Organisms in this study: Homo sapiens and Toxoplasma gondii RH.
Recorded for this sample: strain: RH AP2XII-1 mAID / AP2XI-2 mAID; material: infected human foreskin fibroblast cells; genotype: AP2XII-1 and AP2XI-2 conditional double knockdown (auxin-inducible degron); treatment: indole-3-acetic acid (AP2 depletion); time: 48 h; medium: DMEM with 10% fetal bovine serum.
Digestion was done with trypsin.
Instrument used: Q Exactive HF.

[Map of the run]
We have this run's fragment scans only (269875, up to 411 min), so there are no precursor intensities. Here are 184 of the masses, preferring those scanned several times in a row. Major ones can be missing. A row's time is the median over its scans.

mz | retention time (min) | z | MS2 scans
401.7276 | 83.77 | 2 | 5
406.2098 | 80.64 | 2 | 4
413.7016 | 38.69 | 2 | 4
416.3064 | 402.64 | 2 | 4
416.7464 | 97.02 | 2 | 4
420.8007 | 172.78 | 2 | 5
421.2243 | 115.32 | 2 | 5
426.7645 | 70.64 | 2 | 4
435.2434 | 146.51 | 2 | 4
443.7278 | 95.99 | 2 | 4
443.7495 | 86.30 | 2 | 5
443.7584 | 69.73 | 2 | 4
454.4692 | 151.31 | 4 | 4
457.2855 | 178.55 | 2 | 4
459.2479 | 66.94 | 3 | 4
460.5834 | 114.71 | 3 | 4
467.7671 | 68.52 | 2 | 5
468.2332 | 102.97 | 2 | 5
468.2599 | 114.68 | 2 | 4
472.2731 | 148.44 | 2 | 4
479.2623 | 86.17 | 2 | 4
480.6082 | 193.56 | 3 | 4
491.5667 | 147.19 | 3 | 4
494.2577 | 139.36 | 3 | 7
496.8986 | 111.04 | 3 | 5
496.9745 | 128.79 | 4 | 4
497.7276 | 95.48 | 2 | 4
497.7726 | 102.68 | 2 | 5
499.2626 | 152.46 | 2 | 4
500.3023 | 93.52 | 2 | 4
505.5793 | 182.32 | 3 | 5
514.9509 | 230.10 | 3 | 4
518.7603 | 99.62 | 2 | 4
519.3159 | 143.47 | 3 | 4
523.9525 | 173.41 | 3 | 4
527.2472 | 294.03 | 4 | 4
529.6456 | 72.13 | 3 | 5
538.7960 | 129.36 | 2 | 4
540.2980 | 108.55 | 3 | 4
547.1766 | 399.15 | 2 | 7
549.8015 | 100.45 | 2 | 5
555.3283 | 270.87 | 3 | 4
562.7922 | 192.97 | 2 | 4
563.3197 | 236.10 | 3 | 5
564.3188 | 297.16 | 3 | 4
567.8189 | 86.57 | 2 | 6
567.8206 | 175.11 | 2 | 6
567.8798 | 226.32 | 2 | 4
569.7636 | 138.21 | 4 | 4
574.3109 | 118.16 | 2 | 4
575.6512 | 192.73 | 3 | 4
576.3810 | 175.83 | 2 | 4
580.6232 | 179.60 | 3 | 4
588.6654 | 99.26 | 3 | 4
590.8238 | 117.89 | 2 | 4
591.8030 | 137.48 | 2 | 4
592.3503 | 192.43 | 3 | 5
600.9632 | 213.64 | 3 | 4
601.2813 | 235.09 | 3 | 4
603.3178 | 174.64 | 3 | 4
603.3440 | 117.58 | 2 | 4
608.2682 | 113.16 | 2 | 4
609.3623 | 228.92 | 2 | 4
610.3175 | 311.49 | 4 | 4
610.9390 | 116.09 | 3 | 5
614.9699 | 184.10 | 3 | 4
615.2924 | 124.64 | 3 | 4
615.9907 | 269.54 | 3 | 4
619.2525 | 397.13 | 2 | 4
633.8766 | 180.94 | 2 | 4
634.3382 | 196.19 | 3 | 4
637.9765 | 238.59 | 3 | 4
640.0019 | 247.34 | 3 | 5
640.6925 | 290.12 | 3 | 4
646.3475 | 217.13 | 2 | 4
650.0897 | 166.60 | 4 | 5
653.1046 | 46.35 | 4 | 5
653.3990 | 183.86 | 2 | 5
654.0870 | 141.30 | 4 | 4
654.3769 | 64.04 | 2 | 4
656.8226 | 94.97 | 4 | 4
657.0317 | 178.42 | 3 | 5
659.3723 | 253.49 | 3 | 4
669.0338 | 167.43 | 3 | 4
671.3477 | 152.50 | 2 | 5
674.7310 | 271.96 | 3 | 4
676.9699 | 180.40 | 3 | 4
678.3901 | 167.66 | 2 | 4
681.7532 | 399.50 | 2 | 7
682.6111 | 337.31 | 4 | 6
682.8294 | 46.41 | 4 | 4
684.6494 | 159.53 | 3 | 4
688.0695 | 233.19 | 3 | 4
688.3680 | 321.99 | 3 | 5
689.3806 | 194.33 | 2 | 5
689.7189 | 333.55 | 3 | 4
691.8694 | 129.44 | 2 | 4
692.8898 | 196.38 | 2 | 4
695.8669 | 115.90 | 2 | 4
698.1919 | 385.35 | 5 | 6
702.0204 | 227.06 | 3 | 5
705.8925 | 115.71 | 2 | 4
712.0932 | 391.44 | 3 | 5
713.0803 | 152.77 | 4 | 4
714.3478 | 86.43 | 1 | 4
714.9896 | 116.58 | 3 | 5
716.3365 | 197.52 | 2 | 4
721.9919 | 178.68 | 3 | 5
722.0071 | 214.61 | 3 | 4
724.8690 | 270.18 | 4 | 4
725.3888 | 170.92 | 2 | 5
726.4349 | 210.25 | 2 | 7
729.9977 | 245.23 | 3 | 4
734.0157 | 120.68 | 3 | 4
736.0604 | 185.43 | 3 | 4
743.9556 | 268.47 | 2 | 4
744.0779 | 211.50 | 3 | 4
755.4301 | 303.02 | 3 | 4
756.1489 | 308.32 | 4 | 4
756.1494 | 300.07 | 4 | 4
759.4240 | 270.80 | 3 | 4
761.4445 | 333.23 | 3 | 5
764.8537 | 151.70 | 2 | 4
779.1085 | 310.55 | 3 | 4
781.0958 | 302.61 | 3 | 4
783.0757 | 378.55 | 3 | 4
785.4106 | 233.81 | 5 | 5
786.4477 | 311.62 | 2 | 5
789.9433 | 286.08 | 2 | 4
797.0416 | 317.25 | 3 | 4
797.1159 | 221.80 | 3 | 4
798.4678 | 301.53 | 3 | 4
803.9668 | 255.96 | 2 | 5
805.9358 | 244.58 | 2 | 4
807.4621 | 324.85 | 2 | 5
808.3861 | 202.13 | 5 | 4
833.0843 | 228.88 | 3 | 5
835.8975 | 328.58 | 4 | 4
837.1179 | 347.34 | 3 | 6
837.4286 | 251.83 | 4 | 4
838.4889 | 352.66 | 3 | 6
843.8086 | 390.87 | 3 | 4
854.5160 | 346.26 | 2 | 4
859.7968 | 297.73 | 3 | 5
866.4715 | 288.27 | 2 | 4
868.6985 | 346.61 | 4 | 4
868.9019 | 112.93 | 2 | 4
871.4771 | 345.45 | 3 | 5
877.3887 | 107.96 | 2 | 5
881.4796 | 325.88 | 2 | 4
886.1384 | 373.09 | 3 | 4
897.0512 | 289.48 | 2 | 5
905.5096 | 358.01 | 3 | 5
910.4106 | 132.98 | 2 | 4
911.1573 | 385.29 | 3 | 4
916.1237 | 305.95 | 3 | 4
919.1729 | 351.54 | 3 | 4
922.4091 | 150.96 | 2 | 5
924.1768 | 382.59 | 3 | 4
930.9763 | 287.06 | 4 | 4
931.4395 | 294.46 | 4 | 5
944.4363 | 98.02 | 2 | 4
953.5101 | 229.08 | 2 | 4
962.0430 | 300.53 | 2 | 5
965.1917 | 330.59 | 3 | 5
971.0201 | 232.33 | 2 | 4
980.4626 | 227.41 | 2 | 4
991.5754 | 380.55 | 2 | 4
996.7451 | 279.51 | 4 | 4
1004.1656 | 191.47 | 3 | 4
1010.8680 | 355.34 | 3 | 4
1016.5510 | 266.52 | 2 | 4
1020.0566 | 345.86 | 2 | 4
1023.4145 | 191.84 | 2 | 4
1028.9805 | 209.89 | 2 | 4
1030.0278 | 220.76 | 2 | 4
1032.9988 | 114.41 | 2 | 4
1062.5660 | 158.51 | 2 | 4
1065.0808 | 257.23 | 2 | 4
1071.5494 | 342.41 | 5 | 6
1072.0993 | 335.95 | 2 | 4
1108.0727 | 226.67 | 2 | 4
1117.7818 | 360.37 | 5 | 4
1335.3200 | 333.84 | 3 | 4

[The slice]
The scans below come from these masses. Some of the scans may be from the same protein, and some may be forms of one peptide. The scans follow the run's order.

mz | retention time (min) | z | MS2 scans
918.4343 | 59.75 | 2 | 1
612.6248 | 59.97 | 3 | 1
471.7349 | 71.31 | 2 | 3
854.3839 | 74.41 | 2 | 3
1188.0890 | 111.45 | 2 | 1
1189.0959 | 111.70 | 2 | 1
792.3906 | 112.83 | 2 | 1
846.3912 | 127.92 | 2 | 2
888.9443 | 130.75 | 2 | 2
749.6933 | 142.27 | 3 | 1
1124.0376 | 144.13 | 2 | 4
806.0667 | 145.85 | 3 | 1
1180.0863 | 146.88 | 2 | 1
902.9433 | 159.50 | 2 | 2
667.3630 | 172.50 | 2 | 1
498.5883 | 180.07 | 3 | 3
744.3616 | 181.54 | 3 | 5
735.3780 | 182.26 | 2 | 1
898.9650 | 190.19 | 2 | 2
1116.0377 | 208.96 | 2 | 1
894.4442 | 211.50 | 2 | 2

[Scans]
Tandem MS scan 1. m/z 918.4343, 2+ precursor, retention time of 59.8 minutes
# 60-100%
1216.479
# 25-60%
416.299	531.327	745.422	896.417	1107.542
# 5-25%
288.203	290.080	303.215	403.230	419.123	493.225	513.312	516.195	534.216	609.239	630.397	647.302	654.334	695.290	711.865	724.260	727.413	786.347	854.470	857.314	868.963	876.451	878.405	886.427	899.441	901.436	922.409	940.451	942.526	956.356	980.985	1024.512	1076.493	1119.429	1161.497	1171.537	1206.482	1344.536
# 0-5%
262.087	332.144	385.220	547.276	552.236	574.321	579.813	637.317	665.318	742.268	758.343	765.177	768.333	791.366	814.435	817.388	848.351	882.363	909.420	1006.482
Candidates, best first:
- TTFDSIM(+15.99)KC(+47.98)DVDIRK [90%]
Source protein: Actin (ACT1, P53476, Toxoplasma gondii)
Ions assigned: 531.327 [y4], 896.417 [y7], 1107.542 [y9-CH4SO], 416.299 [y3], 745.422 [y6], 1024.512 [y8], 1171.537 [y9], 630.397 [y5], 1206.482 [b10], 303.215 [y2], 878.405 [y7-H2O], 876.451 [b8-CH4SO], 534.216 [b5-H2O], 727.413 [y6-H2O], 940.451 [b8], 647.302 [b6-H2O], 513.312 [y4-H2O], 909.420 [precursor-H2O²⁺], 385.220 [int DIR], 552.236 [b5], 637.317 [a6], 817.388 [y13²⁺], 665.318 [b6]

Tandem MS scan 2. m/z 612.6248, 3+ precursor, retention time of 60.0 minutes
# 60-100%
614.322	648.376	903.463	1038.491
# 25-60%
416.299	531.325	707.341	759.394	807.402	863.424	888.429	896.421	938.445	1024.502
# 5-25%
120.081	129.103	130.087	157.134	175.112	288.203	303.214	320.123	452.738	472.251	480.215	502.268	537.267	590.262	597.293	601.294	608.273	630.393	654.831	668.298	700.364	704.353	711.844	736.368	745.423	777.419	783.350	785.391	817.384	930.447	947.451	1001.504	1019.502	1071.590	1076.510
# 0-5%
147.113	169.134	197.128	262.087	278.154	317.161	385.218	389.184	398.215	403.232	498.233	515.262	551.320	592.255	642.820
The same neutral mass as scan 1, at another charge and at about the same time. The peaks in common include that scan's y2, y3, y4, y5, y6, y7, y8 and y13²⁺.
Candidates, best first:
- TTFDSIM(+15.99)KC(+47.98)DVDIRK [90%]
Source protein: Actin (ACT1, P53476, Toxoplasma gondii)
Ions assigned: 531.325 [y4], 1024.502 [y8], 896.421 [y7], 416.299 [y3], 817.384 [y13²⁺], 120.081 [imm(F)], 745.423 [y6], 630.393 [y5], 303.214 [y2], 130.087 [y1-NH3], 129.103 [y1-H2O], 642.820 [y10²⁺], 147.113 [y1], 385.218 [int DIR]

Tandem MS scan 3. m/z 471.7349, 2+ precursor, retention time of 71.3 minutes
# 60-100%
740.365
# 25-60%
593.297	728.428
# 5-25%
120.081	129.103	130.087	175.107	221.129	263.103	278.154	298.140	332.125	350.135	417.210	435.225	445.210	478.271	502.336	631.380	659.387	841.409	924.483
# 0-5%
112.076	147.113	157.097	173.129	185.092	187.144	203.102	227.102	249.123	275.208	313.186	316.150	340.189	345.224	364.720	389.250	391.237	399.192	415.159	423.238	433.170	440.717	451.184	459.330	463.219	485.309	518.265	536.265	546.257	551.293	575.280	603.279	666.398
Candidates, best first:
- TTFDSIMK [99%]
Source protein: Actin (ACT1, P53476, Toxoplasma gondii)
Ions assigned: 740.365 [y6], 593.297 [y5], 478.271 [y4], 278.154 [y2], 350.135 [int FDS], 841.409 [y7], 130.087 [y1-NH3], 332.125 [int FDS-H2O], 175.107 [a2], 263.103 [int FD], 120.081 [imm(F)], 298.140 [int DSI-H2O], 221.129 [int TF-CO], 129.103 [y1-H2O], 203.102 [b2], 147.113 [y1], 575.280 [y5-H2O], 451.184 [int TFDS], 463.219 [precursor-NH3²⁺], 391.237 [y3], 316.150 [int DSI], 185.092 [b2-H2O], 249.123 [int TF]

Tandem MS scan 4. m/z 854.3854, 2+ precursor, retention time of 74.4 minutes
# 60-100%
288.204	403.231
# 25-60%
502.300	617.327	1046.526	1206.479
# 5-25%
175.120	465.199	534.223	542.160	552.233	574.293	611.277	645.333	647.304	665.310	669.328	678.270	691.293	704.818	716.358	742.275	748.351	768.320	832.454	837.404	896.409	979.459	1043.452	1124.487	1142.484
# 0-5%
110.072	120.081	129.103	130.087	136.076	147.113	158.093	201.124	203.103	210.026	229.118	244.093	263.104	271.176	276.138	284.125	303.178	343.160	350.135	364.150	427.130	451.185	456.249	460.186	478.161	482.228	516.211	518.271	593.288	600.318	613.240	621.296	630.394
Against scan 2, this peptide measures about 128.10 Da lighter. Moved by the same mass: that scan's y2 to 175.120 (y1 here), y3 to 288.204 (y2 here), y4 to 403.231 (y3 here), y5 to 502.300 (y4 here), y6 to 617.327 (y5 here).
Candidates, best first:
- TTFDSIM(+15.99)KC(+47.98)DVDIR [90%]
Source protein: Actin (ACT1, P53476, Toxoplasma gondii)
Ions assigned: 403.231 [y3], 288.204 [y2], 617.327 [y5], 502.300 [y4], 1206.479 [b10], 896.409 [y7], 1043.452 [y8], 175.120 [y1], 768.320 [y6], 979.459 [y8-CH4SO], 647.304 [b6-H2O], 552.233 [b5], 534.223 [b5-H2O], 542.160 [int M(+15.99)KC(+47.98)D], 748.351 [b7-CH4SO], 665.310 [b6], 465.199 [b4], 276.138 [int M(+15.99)K], 350.135 [int FDS], 364.150 [int TFD], 271.176 [y2-NH3], 203.103 [b2], 120.081 [imm(F)], 263.104 [int FD], 158.093 [y1-NH3], 427.130 [int M(+15.99)KC(+47.98)], 451.185 [int TFDS], 201.124 [int SI], 229.118 [int DI]

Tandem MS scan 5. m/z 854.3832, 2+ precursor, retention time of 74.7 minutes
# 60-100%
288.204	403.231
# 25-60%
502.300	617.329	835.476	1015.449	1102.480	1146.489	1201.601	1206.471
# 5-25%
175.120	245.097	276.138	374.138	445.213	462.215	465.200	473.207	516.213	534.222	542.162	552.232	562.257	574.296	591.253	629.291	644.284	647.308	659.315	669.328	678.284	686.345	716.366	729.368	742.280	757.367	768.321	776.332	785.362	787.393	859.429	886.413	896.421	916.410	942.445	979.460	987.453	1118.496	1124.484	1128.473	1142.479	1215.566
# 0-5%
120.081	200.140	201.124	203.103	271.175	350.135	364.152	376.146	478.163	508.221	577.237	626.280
Same precursor as scan 4 and at about the same time. The peaks in common include that scan's b10, y1, y2, y3, y4, y5, y6 and y7.
Candidates, best first:
- TTFDSIM(+15.99)KC(+47.98)DVDIR [90%]
Source protein: Actin (ACT1, P53476, Toxoplasma gondii)
Ions assigned: 403.231 [y3], 288.204 [y2], 617.329 [y5], 502.300 [y4], 1206.471 [b10], 175.120 [y1], 896.421 [y7], 979.460 [y8-CH4SO], 768.321 [y6], 647.308 [b6-H2O], 534.222 [b5-H2O], 462.215 [b8-NH3²⁺], 465.200 [b4], 542.162 [int M(+15.99)KC(+47.98)D], 552.232 [b5], 350.135 [int FDS], 364.152 [int TFD], 120.081 [imm(F)], 203.103 [b2], 271.175 [y2-NH3]

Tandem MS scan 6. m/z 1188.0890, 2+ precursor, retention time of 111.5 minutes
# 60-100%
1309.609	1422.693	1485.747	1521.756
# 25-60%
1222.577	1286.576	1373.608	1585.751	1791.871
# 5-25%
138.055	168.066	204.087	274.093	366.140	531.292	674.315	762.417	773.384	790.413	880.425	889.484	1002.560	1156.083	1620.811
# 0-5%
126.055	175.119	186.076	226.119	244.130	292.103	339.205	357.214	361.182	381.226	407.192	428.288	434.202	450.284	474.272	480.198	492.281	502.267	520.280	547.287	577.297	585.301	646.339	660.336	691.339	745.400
Candidates, best first:
- KDLYGNVVLSGGTTM(+15.99)YEGIGER [99%]
Source protein: Actin (ACT1, P53476, Toxoplasma gondii)
Ions assigned: 1422.693 [y14-CH4SO], 1521.756 [y15-CH4SO], 1309.609 [y13-CH4SO], 1373.608 [y13], 1585.751 [y15], 1222.577 [y12-CH4SO], 1286.576 [y12], 790.413 [b7], 889.484 [b8], 1156.083 [precursor-CH4SO²⁺], 762.417 [a7], 773.384 [b7-NH3], 531.292 [y5], 674.315 [b6-NH3], 1002.560 [b9], 691.339 [b6], 660.336 [y6], 357.214 [b3], 520.280 [b4], 361.182 [y3], 244.130 [b2], 492.281 [a4], 502.267 [b4-H2O], 474.272 [y4], 577.297 [b5], 339.205 [b3-H2O], 175.119 [y1], 226.119 [b2-H2O]

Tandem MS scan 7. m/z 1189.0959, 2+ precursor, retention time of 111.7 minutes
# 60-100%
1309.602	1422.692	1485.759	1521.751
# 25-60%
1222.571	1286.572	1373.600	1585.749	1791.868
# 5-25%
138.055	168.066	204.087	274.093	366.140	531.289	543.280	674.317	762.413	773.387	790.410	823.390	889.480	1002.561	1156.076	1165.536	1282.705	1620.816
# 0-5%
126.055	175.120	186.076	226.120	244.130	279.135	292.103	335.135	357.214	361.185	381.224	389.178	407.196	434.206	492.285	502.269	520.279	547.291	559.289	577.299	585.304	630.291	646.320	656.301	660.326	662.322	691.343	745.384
Candidates, best first:
- KDLYGNVVLSGGTTM(+15.99)YEGIGER with an M+2 precursor [99%]
Source protein: Actin (ACT1, P53476, Toxoplasma gondii)
Ions assigned: 1422.692 [y14-CH4SO], 1309.602 [y13-CH4SO], 1521.751 [y15-CH4SO], 1222.571 [y12-CH4SO], 1585.749 [y15], 1373.600 [y13], 1286.572 [y12], 889.480 [b8], 1620.816 [y16-CH4SO], 790.410 [b7], 1002.561 [b9], 762.413 [a7], 531.289 [y5], 674.317 [b6-NH3], 773.387 [b7-NH3], 823.390 [y7], 660.326 [y6], 691.343 [b6], 502.269 [b4-H2O], 361.185 [y3], 520.279 [b4], 577.299 [b5], 357.214 [b3], 492.285 [a4], 559.289 [b5-H2O], 244.130 [b2], 434.206 [int YGNV], 175.120 [y1], 335.135 [int YGN], 226.120 [b2-H2O]

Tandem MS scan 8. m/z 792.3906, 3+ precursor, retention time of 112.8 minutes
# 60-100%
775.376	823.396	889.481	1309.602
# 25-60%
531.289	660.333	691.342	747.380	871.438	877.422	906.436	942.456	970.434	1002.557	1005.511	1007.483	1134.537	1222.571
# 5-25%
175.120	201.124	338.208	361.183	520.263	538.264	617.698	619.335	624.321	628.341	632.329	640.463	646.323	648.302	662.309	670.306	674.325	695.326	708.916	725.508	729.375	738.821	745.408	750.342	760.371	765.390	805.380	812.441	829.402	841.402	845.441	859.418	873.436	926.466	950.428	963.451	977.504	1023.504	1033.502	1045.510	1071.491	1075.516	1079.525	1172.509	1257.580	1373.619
Same neutral mass as scan 6, at another charge. Shared peaks include that scan's b6, b8, b9, y1, y3, y5, y6 and y13.
Candidates, best first:
- KDLYGNVVLSGGTTM(+15.99)YEGIGER [99%]
Source protein: Actin (ACT1, P53476, Toxoplasma gondii)
Ions assigned: 823.396 [y7], 1309.602 [y13-CH4SO], 889.481 [b8], 1007.483 [y9-CH4SO], 1222.571 [y12-CH4SO], 970.434 [y8], 906.436 [y8-CH4SO], 660.333 [y6], 531.289 [y5], 1002.557 [b9], 691.342 [b6], 942.456 [b18-H2O²⁺], 1373.619 [y13], 1071.491 [y9], 361.183 [y3], 175.120 [y1], 805.380 [y7-H2O]

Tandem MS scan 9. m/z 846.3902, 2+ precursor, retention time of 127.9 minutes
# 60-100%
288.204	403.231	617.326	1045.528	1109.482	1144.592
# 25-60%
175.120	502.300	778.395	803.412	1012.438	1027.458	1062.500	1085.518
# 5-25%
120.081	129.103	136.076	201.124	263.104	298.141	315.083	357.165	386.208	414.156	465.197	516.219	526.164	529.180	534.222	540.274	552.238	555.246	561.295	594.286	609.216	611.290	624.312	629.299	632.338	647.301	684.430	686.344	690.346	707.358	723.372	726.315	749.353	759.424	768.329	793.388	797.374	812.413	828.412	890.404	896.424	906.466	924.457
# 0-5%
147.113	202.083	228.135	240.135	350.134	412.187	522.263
Relative to scan 5, the neutral mass is about 15.99 Da lighter. Recurring here: scan 5's b5, y1, y2, y3, y4, y5, y6 and y7.
Candidates, best first:
- TTFDSIMKC(+47.98)DVDIR [90%]
Source protein: Actin (ACT1, P53476, Toxoplasma gondii)
Ions assigned: 403.231 [y3], 288.204 [y2], 617.326 [y5], 502.300 [y4], 1027.458 [y8], 175.120 [y1], 768.329 [y6], 896.424 [y7], 924.457 [b8], 534.222 [b5-H2O], 465.197 [b4], 552.238 [b5], 120.081 [imm(F)], 647.301 [b6-H2O], 526.164 [int MKC(+47.98)D], 386.208 [y3-NH3], 350.134 [int FDS]

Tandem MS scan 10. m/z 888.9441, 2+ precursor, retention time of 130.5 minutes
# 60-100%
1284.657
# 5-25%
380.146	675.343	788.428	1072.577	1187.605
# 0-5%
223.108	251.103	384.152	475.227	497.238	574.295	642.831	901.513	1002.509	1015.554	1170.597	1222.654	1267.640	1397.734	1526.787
Candidates, best first:
- SYELPDGNIITVGNER [99%]
Source protein: Actin (ACT1, P53476, Toxoplasma gondii)
Ions assigned: 1284.657 [y12], 1072.577 [y10], 788.428 [y7], 675.343 [y6], 1187.605 [y11], 380.146 [b3], 223.108 [a2], 1397.734 [y13], 901.513 [y8], 1267.640 [y12-NH3], 251.103 [b2], 475.227 [y4], 642.831 [y12²⁺], 1015.554 [y9], 1526.787 [y14], 574.295 [y5], 497.238 [int PDGNI], 384.152 [int PDGN]

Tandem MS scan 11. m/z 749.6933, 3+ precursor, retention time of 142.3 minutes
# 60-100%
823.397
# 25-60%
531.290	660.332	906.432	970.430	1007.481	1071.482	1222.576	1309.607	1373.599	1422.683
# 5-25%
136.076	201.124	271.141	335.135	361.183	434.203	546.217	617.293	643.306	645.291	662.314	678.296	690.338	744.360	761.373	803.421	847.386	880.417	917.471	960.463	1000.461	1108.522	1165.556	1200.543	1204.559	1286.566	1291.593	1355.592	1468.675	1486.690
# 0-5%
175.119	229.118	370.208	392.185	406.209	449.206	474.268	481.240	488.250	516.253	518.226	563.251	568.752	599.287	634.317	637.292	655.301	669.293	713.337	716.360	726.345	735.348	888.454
Against scan 8, the neutral mass is about 128.09 Da lighter. The peaks in common include that scan's y1, y3, y5, y6, y7, y8, y9 and y13. Moved by the same mass: that scan's b6 to 563.251 (b5 here).
Candidates, best first:
- DLYGNVVLSGGTTM(+15.99)YEGIGER [99%]
Source protein: Actin (ACT1, P53476, Toxoplasma gondii)
Ions assigned: 823.397 [y7], 1309.607 [y13-CH4SO], 531.290 [y5], 660.332 [y6], 1373.599 [y13], 970.430 [y8], 906.432 [y8-CH4SO], 1071.482 [y9], 1422.683 [y14-CH4SO], 1222.576 [y12-CH4SO], 1007.481 [y9-CH4SO], 1355.592 [y13-H2O], 662.314 [b6], 1286.566 [y12], 1486.690 [y14], 1468.675 [y14-H2O], 361.183 [y3], 201.124 [a2], 1165.556 [y11-CH4SO], 1108.522 [y10-CH4SO], 645.291 [b6-NH3], 335.135 [int YGN], 744.360 [b7-NH3], 136.076 [imm(Y)], 678.296 [y13-H2O²⁺], 434.203 [int YGNV], 643.306 [y6-NH3], 546.217 [b5-NH3], 271.141 [int GNV], 563.251 [b5], 474.268 [y4], 229.118 [b2], 175.119 [y1], 449.206 [b4], 370.208 [int GNVV], 634.317 [a6], 392.185 [b3]

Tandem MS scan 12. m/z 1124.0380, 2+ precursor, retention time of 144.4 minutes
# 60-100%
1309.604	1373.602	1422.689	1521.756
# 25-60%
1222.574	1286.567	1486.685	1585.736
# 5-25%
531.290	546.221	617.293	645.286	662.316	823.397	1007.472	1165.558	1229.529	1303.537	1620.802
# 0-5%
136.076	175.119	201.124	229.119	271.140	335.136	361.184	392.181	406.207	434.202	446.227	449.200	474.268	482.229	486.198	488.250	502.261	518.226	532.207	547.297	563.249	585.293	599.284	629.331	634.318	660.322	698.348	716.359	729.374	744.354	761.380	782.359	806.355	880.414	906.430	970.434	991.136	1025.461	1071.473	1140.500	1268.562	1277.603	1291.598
Same neutral mass as scan 11, at another charge, but 2 min later. Shared peaks include scan 11's y5, y6, y7, y8, y9, y12, y13 and y14.
Candidates, best first:
- DLYGNVVLSGGTTM(+15.99)YEGIGER [99%]
Source protein: Actin (ACT1, P53476, Toxoplasma gondii)
Ions assigned: 1422.689 [y14-CH4SO], 1521.756 [y15-CH4SO], 1309.604 [y13-CH4SO], 1373.602 [y13], 1486.685 [y14], 1222.574 [y12-CH4SO], 1585.736 [y15], 1286.567 [y12], 662.316 [b6], 531.290 [y5], 645.286 [b6-NH3], 823.397 [y7], 546.221 [b5-NH3], 1229.529 [y11], 563.249 [b5], 361.184 [y3], 660.322 [y6], 335.136 [int YGN], 1071.473 [y9], 906.430 [y8-CH4SO], 761.380 [b7], 1268.562 [y12-H2O], 744.354 [b7-NH3], 634.318 [a6], 434.202 [int YGNV], 970.434 [y8], 806.355 [y7-NH3], 392.181 [b3], 271.140 [int GNV], 136.076 [imm(Y)], 175.119 [y1], 229.119 [b2], 474.268 [y4], 201.124 [a2], 449.200 [b4]

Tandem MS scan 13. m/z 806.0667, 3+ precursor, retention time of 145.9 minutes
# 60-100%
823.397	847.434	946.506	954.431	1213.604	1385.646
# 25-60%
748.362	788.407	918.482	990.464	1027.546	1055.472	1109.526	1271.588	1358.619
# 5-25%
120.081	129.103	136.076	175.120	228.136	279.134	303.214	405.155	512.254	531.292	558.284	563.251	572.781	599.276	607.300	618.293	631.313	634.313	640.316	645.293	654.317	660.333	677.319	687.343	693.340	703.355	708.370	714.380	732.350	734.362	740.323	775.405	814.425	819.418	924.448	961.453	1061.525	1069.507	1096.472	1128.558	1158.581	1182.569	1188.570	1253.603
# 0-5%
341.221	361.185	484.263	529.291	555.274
Relative to scan 6, this peptide measures about 41.01 Da heavier. Shared peaks include scan 6's y1, y3, y5 and y6.
Candidates, best first:
- K(+57.02)DLYGNVVLSGGTTMYEGIGER [55%]
- KD(+57.02)LYGNVVLSGGTTMYEGIGER [15%]
The site of the modification is ambiguous.
Source protein: Actin (ACT1, P53476, Toxoplasma gondii), if the peptide is right
Ions assigned (first sequence): 847.434 [b7], 823.397 [y7], 946.506 [b8], 954.431 [y8], 748.362 [b6], 1055.472 [y9], 788.407 [b15-H2O²⁺], 531.292 [y5], 660.333 [y6], 175.120 [y1], 136.076 [imm(Y)], 228.136 [int GIG], 634.313 [b5], 361.185 [y3]

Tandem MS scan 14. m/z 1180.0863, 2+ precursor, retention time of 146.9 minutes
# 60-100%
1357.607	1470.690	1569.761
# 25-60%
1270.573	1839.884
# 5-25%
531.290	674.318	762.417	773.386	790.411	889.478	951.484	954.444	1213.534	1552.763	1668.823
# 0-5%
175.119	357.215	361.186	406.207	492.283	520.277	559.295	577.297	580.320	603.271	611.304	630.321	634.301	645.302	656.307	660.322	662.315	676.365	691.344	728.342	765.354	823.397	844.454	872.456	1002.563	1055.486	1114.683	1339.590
Compared with scan 8, this peptide measures about 15.99 Da lighter. Recurring here: scan 8's b6, b8, b9, y1, y3, y5 and y7. Moved by the same mass: scan 8's y8 to 954.444, y9 to 1055.486, y13 to 1357.607.
Candidates, best first:
- KDLYGNVVLSGGTTMYEGIGER [99%]
Source protein: Actin (ACT1, P53476, Toxoplasma gondii)
Ions assigned: 1569.761 [y15], 1470.690 [y14], 1357.607 [y13], 1270.573 [y12], 1839.884 [y18], 1668.823 [y16], 790.411 [b7], 889.478 [b8], 531.290 [y5], 762.417 [a7], 773.386 [b7-NH3], 674.318 [b6-NH3], 954.444 [y8], 1055.486 [y9], 691.344 [b6], 1339.590 [y13-H2O], 1002.563 [b9], 520.277 [b4], 823.397 [y7], 872.456 [b8-NH3], 577.297 [b5], 492.283 [a4], 361.186 [y3], 357.215 [b3], 175.119 [y1]

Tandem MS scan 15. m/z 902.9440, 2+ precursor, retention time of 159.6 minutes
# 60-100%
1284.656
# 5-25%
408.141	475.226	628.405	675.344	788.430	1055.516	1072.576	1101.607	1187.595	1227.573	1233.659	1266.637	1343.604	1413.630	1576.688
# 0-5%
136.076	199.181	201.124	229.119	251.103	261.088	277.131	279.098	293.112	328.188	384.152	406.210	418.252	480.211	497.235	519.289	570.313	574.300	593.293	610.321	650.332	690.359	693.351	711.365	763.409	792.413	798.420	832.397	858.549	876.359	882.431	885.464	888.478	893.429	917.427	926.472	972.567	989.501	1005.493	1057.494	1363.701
Relative to scan 10, the neutral mass is about 28.00 Da heavier. Shared peaks include scan 10's y4, y5, y6, y7, y10, y11 and y12. Shifted by that mass: scan 10's b2 to 279.098, b3 to 408.141.
Candidates, best first:
- (+27.99)-SYELPDGNIITVGNER [80%]
- S(+27.99)YELPDGNIITVGNER [5%]
The site of the modification is ambiguous.
Source protein: Actin (ACT1, P53476, Toxoplasma gondii)
Ions assigned (first sequence): 1284.656 [y12], 1072.576 [y10], 788.430 [y7], 675.344 [y6], 1266.637 [y12-H2O], 1187.595 [y11], 408.141 [b3], 475.226 [y4], 497.235 [int PDGNI], 279.098 [b2], 384.152 [int PDGN], 251.103 [a2], 574.300 [y5], 201.124 [int TV], 136.076 [imm(Y)], 610.321 [int PDGNII], 293.112 [int YE], 261.088 [b2-H2O]

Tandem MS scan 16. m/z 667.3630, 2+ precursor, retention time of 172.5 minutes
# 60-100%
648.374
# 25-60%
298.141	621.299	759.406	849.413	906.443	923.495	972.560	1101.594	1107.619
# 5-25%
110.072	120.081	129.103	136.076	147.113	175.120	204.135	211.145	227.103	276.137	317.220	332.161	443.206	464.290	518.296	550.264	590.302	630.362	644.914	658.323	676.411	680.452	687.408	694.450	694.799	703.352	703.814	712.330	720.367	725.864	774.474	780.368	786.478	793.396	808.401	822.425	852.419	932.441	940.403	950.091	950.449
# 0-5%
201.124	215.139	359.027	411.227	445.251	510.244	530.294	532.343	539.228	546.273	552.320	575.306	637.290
Candidates, best first:
- PEALFQPSFLGK [99%]
Source protein: Actin (ACT1, P53476, Toxoplasma gondii)
Ions assigned: 648.374 [y6], 1107.619 [y10], 923.495 [y8], 298.141 [b3], 759.406 [y7-NH3], 120.081 [imm(F)], 227.103 [b2], 852.419 [b8-H2O], 129.103 [y1-H2O], 332.161 [int PSF], 317.220 [y3], 464.290 [y4], 630.362 [y6-H2O], 147.113 [y1], 204.135 [y2], 411.227 [b4]

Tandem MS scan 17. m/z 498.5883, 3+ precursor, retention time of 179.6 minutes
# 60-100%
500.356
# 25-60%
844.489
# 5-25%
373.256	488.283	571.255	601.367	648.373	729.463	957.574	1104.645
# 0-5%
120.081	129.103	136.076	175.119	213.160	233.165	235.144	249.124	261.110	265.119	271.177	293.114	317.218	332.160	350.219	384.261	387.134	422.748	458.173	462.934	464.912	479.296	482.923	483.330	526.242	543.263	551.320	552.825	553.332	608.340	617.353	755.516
Compared with scan 16, the neutral mass is about 160.03 Da heavier. The peaks in common include that scan's y3 and y6. Moved by the same mass: scan 16's b2 to 387.134 (b3 here), b3 to 458.173 (b4 here), b4 to 571.255 (b5 here).
Candidates, best first:
- C(+57.02)PEALFQPSFLGK [90%]
Source protein: Actin (ACT1, P53476, Toxoplasma gondii)
Ions assigned: 648.373 [y6], 571.255 [b5], 120.081 [imm(F)], 458.173 [b4], 387.134 [b3], 551.320 [y5], 543.263 [a5], 129.103 [y1-H2O], 317.218 [y3]
Further peaks fit a co-eluting peptide: VYEFLDKLDVVR [z=3] - 175.119 [y1], 373.256 [y3], 488.283 [y4], 601.367 [y5], 729.463 [y6], 844.489 [y7], 957.574 [y8], 1104.645 [y9]

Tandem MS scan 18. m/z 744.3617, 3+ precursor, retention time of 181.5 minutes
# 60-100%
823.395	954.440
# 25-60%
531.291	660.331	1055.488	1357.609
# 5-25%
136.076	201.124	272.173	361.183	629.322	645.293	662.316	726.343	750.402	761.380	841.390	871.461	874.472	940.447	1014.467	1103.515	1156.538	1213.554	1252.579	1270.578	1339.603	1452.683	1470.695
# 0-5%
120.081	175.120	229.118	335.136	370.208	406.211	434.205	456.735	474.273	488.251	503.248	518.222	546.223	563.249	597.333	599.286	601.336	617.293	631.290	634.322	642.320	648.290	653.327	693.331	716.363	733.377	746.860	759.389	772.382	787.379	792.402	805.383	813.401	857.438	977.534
Compared with scan 11, the neutral mass is about 15.99 Da lighter. The peaks in common include that scan's b5, b6, y1, y3, y4, y5, y6 and y7. Shifted by that mass: scan 11's y8 to 954.440, y9 to 1055.488, y12 to 1270.578, y13 to 1357.609, y14 to 1470.695.
Candidates, best first:
- DLYGNVVLSGGTTMYEGIGER [99%]
Source protein: Actin (ACT1, P53476, Toxoplasma gondii)
Ions assigned: 823.395 [y7], 954.440 [y8], 1357.609 [y13], 1055.488 [y9], 660.331 [y6], 531.291 [y5], 1270.578 [y12], 1339.603 [y13-H2O], 1452.683 [y14-H2O], 1470.695 [y14], 662.316 [b6], 1213.554 [y11], 1252.579 [y12-H2O], 201.124 [a2], 1156.538 [y10], 645.293 [b6-NH3], 361.183 [y3], 761.380 [b7], 136.076 [imm(Y)], 874.472 [b8], 563.249 [b5], 434.205 [int YGNV], 335.136 [int YGN], 175.120 [y1], 805.383 [y7-H2O], 229.118 [b2], 857.438 [b8-NH3], 642.320 [y6-H2O], 474.273 [y4], 546.223 [b5-NH3], 370.208 [int GNVV], 634.322 [a6]

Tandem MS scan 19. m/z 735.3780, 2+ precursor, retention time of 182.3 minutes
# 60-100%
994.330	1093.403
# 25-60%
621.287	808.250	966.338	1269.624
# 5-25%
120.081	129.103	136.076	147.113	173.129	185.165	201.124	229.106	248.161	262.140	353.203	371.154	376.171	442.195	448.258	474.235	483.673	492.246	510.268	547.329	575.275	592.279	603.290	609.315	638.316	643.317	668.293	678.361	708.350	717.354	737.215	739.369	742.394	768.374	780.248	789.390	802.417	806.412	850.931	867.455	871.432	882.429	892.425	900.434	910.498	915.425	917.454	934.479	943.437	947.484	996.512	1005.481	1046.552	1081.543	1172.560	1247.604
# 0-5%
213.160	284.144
Candidates, best first:
- SLSTFQQMWITK [99%]
Source protein: Actin (ACT1, P53476, Toxoplasma gondii) (or a close relative)
Ions assigned: 1269.624 [y10], 806.412 [y6], 917.454 [y7-NH3], 934.479 [y7], 1081.543 [y8], 789.390 [y6-NH3], 678.361 [y5], 173.129 [a2], 547.329 [y4], 129.103 [y1-H2O], 120.081 [imm(F)], 201.124 [b2], 248.161 [y2], 147.113 [y1]

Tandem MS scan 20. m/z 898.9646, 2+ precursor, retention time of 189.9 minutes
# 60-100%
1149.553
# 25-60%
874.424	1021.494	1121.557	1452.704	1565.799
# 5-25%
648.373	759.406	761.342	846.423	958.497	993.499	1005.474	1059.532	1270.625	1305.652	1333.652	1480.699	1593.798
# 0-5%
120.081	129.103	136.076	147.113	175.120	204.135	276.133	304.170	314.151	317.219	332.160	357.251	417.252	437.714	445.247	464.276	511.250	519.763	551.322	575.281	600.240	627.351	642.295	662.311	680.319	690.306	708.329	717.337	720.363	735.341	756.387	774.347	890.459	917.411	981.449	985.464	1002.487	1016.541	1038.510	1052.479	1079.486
Relative to scan 17, this peptide measures about 303.17 Da heavier. Recurring here: that scan's y3, y5 and y6. Shifted by that mass: that scan's b3 to 690.306 (b5 here), b4 to 761.342 (b6 here), b5 to 874.424 (b7 here).
Candidates, best first:
- FRC(+57.02)PEALFQPSFLGK [99%]
Source protein: Actin (ACT1, P53476, Toxoplasma gondii)
Ions assigned: 1149.553 [b9], 1121.557 [a9], 1565.799 [a13], 1452.704 [a12], 1021.494 [b8], 874.424 [b7], 1480.699 [b12], 1333.652 [b11], 648.373 [y6], 993.499 [a8], 1593.798 [b13], 1305.652 [a11], 761.342 [b6], 759.406 [y7-NH3], 690.306 [b5], 890.459 [precursor-NH3²⁺], 317.219 [y3], 204.135 [y2], 332.160 [int PSF], 120.081 [imm(F)], 314.151 [int PSF-H2O], 662.311 [a5], 511.250 [b8²⁺], 575.281 [b9²⁺], 437.714 [b7²⁺], 129.103 [y1-H2O], 147.113 [y1], 276.133 [int FQ], 445.247 [int PSFL], 551.322 [y5]

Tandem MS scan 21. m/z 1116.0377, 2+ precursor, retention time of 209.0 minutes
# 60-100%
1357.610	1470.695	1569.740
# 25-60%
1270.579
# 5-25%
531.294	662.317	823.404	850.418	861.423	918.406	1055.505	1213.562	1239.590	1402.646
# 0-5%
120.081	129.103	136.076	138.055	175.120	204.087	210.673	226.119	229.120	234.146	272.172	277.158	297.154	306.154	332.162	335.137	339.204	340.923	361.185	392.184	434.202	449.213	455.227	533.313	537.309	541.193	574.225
Same neutral mass as scan 18, at another charge, but 27 min later. Shared peaks include that scan's y1, y3, y5, y7, y11, y12, y13 and y14.
Candidates, best first:
- DLYGNVVLSGGTTMYEGIGER [99%]
Source protein: Actin (ACT1, P53476, Toxoplasma gondii)
Ions assigned: 1470.695 [y14], 1357.610 [y13], 1270.579 [y12], 662.317 [b6], 1213.562 [y11], 823.404 [y7], 531.294 [y5], 434.202 [int YGNV], 392.184 [b3], 175.120 [y1], 361.185 [y3], 335.137 [int YGN], 229.120 [b2], 136.076 [imm(Y)], 277.158 [int LY]

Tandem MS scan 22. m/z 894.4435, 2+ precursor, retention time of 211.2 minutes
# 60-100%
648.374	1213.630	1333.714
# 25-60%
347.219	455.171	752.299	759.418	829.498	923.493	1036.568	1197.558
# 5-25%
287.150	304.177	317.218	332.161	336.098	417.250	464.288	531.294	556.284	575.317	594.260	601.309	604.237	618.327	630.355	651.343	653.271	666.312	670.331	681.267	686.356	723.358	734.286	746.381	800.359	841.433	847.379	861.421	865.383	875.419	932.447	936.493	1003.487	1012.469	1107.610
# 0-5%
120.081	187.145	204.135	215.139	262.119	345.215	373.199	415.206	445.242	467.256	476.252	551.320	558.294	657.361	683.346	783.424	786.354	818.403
Against scan 20, this peptide measures about 9.04 Da lighter. Recurring here: scan 20's y2, y3, y5 and y6. Moved by the same mass: scan 20's b5 to 681.267, b6 to 752.299, b7 to 865.383, b8 to 1012.469.
Candidates, best first:
- FRC(+47.98)PEALFQPSFLGK [90%]
Source protein: Actin (ACT1, P53476, Toxoplasma gondii)
Ions assigned: 648.374 [y6], 1333.714 [y12], 455.171 [b3], 1036.568 [y9], 923.493 [y8], 752.299 [b6], 1107.610 [y10], 681.267 [b5], 865.383 [b7], 1012.469 [b8], 653.271 [a5], 304.177 [b2], 287.150 [b2-NH3], 734.286 [b6-H2O], 847.379 [b7-H2O], 464.288 [y4], 332.161 [int PSF], 630.355 [y6-H2O], 686.356 [int PEALFQ], 317.218 [y3], 445.242 [int PSFL], 120.081 [imm(F)], 204.135 [y2], 551.320 [y5], 558.294 [int PEALF]

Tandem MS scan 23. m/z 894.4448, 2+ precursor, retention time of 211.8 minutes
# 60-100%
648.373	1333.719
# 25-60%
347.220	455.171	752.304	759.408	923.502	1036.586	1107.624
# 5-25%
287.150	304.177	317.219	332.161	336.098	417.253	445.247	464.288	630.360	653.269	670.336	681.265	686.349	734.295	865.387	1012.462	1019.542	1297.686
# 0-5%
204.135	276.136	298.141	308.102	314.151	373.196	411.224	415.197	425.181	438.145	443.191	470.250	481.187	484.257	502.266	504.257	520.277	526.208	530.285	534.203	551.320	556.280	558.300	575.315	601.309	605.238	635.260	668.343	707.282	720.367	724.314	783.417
Same precursor as scan 22. Shared peaks include scan 22's y3, y4, y5, y6, y8, y9, y10 and y12.
Candidates, best first:
- FRC(+47.98)PEALFQPSFLGK [90%]
Source protein: Actin (ACT1, P53476, Toxoplasma gondii)
Ions assigned: 648.373 [y6], 1333.719 [y12], 1036.586 [y9], 455.171 [b3], 752.304 [b6], 923.502 [y8], 759.408 [y7-NH3], 1107.624 [y10], 865.387 [b7], 681.265 [b5], 304.177 [b2], 653.269 [a5], 1012.462 [b8], 287.150 [b2-NH3], 686.349 [int PEALFQ], 630.360 [y6-H2O], 464.288 [y4], 332.161 [int PSF], 445.247 [int PSFL], 317.219 [y3], 734.295 [b6-H2O], 551.320 [y5], 724.314 [a6], 204.135 [y2], 314.151 [int PSF-H2O], 502.266 [int PSFLG], 411.224 [int PEAL], 534.203 [int RC(+47.98)PE], 298.141 [int PEA], 438.145 [b3-NH3], 276.136 [int FQ], 308.102 [int RC(+47.98)]

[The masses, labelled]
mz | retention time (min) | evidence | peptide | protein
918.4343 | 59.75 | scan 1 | TTFDSIM(+15.99)KC(+47.98)DVDIRK | ACT1
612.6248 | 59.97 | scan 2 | TTFDSIM(+15.99)KC(+47.98)DVDIRK | ACT1
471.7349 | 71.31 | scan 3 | TTFDSIMK | ACT1
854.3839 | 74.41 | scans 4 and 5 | TTFDSIM(+15.99)KC(+47.98)DVDIR | ACT1
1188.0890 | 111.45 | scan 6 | KDLYGNVVLSGGTTM(+15.99)YEGIGER | ACT1
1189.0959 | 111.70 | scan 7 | KDLYGNVVLSGGTTM(+15.99)YEGIGER with an M+2 precursor | ACT1
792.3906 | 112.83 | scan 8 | KDLYGNVVLSGGTTM(+15.99)YEGIGER | ACT1
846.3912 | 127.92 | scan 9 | TTFDSIMKC(+47.98)DVDIR | ACT1
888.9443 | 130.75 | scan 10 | SYELPDGNIITVGNER | ACT1
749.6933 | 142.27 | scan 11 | DLYGNVVLSGGTTM(+15.99)YEGIGER | ACT1
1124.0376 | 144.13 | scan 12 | DLYGNVVLSGGTTM(+15.99)YEGIGER | ACT1
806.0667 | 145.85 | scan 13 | K(+57.02)DLYGNVVLSGGTTMYEGIGER (uncertain) | ACT1, if the peptide is right
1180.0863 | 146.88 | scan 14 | KDLYGNVVLSGGTTMYEGIGER | ACT1
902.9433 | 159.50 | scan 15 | (+27.99)-SYELPDGNIITVGNER (site uncertain) | ACT1
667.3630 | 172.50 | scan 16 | PEALFQPSFLGK | ACT1
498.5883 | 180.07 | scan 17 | C(+57.02)PEALFQPSFLGK | ACT1
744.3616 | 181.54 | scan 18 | DLYGNVVLSGGTTMYEGIGER | ACT1
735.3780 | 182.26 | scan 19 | SLSTFQQMWITK | ACT1 (or a close relative)
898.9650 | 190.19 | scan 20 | FRC(+57.02)PEALFQPSFLGK | ACT1
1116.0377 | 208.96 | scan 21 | DLYGNVVLSGGTTMYEGIGER | ACT1
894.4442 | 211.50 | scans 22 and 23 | FRC(+47.98)PEALFQPSFLGK | ACT1

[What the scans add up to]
- Scans 1, 2, 3, 4, 5, 6, 7, 8, 9, 10, 11, 12, 14, 15, 16, 17, 18, 19, 20, 21, 22 and 23: 10 peptides of Actin (ACT1, P53476, Toxoplasma gondii). These scans cover residues 240-270, 278-313 and 349-360 of its 376 residues. 1 of the peptides could also come from a close relative. Scan 13 may belong here too.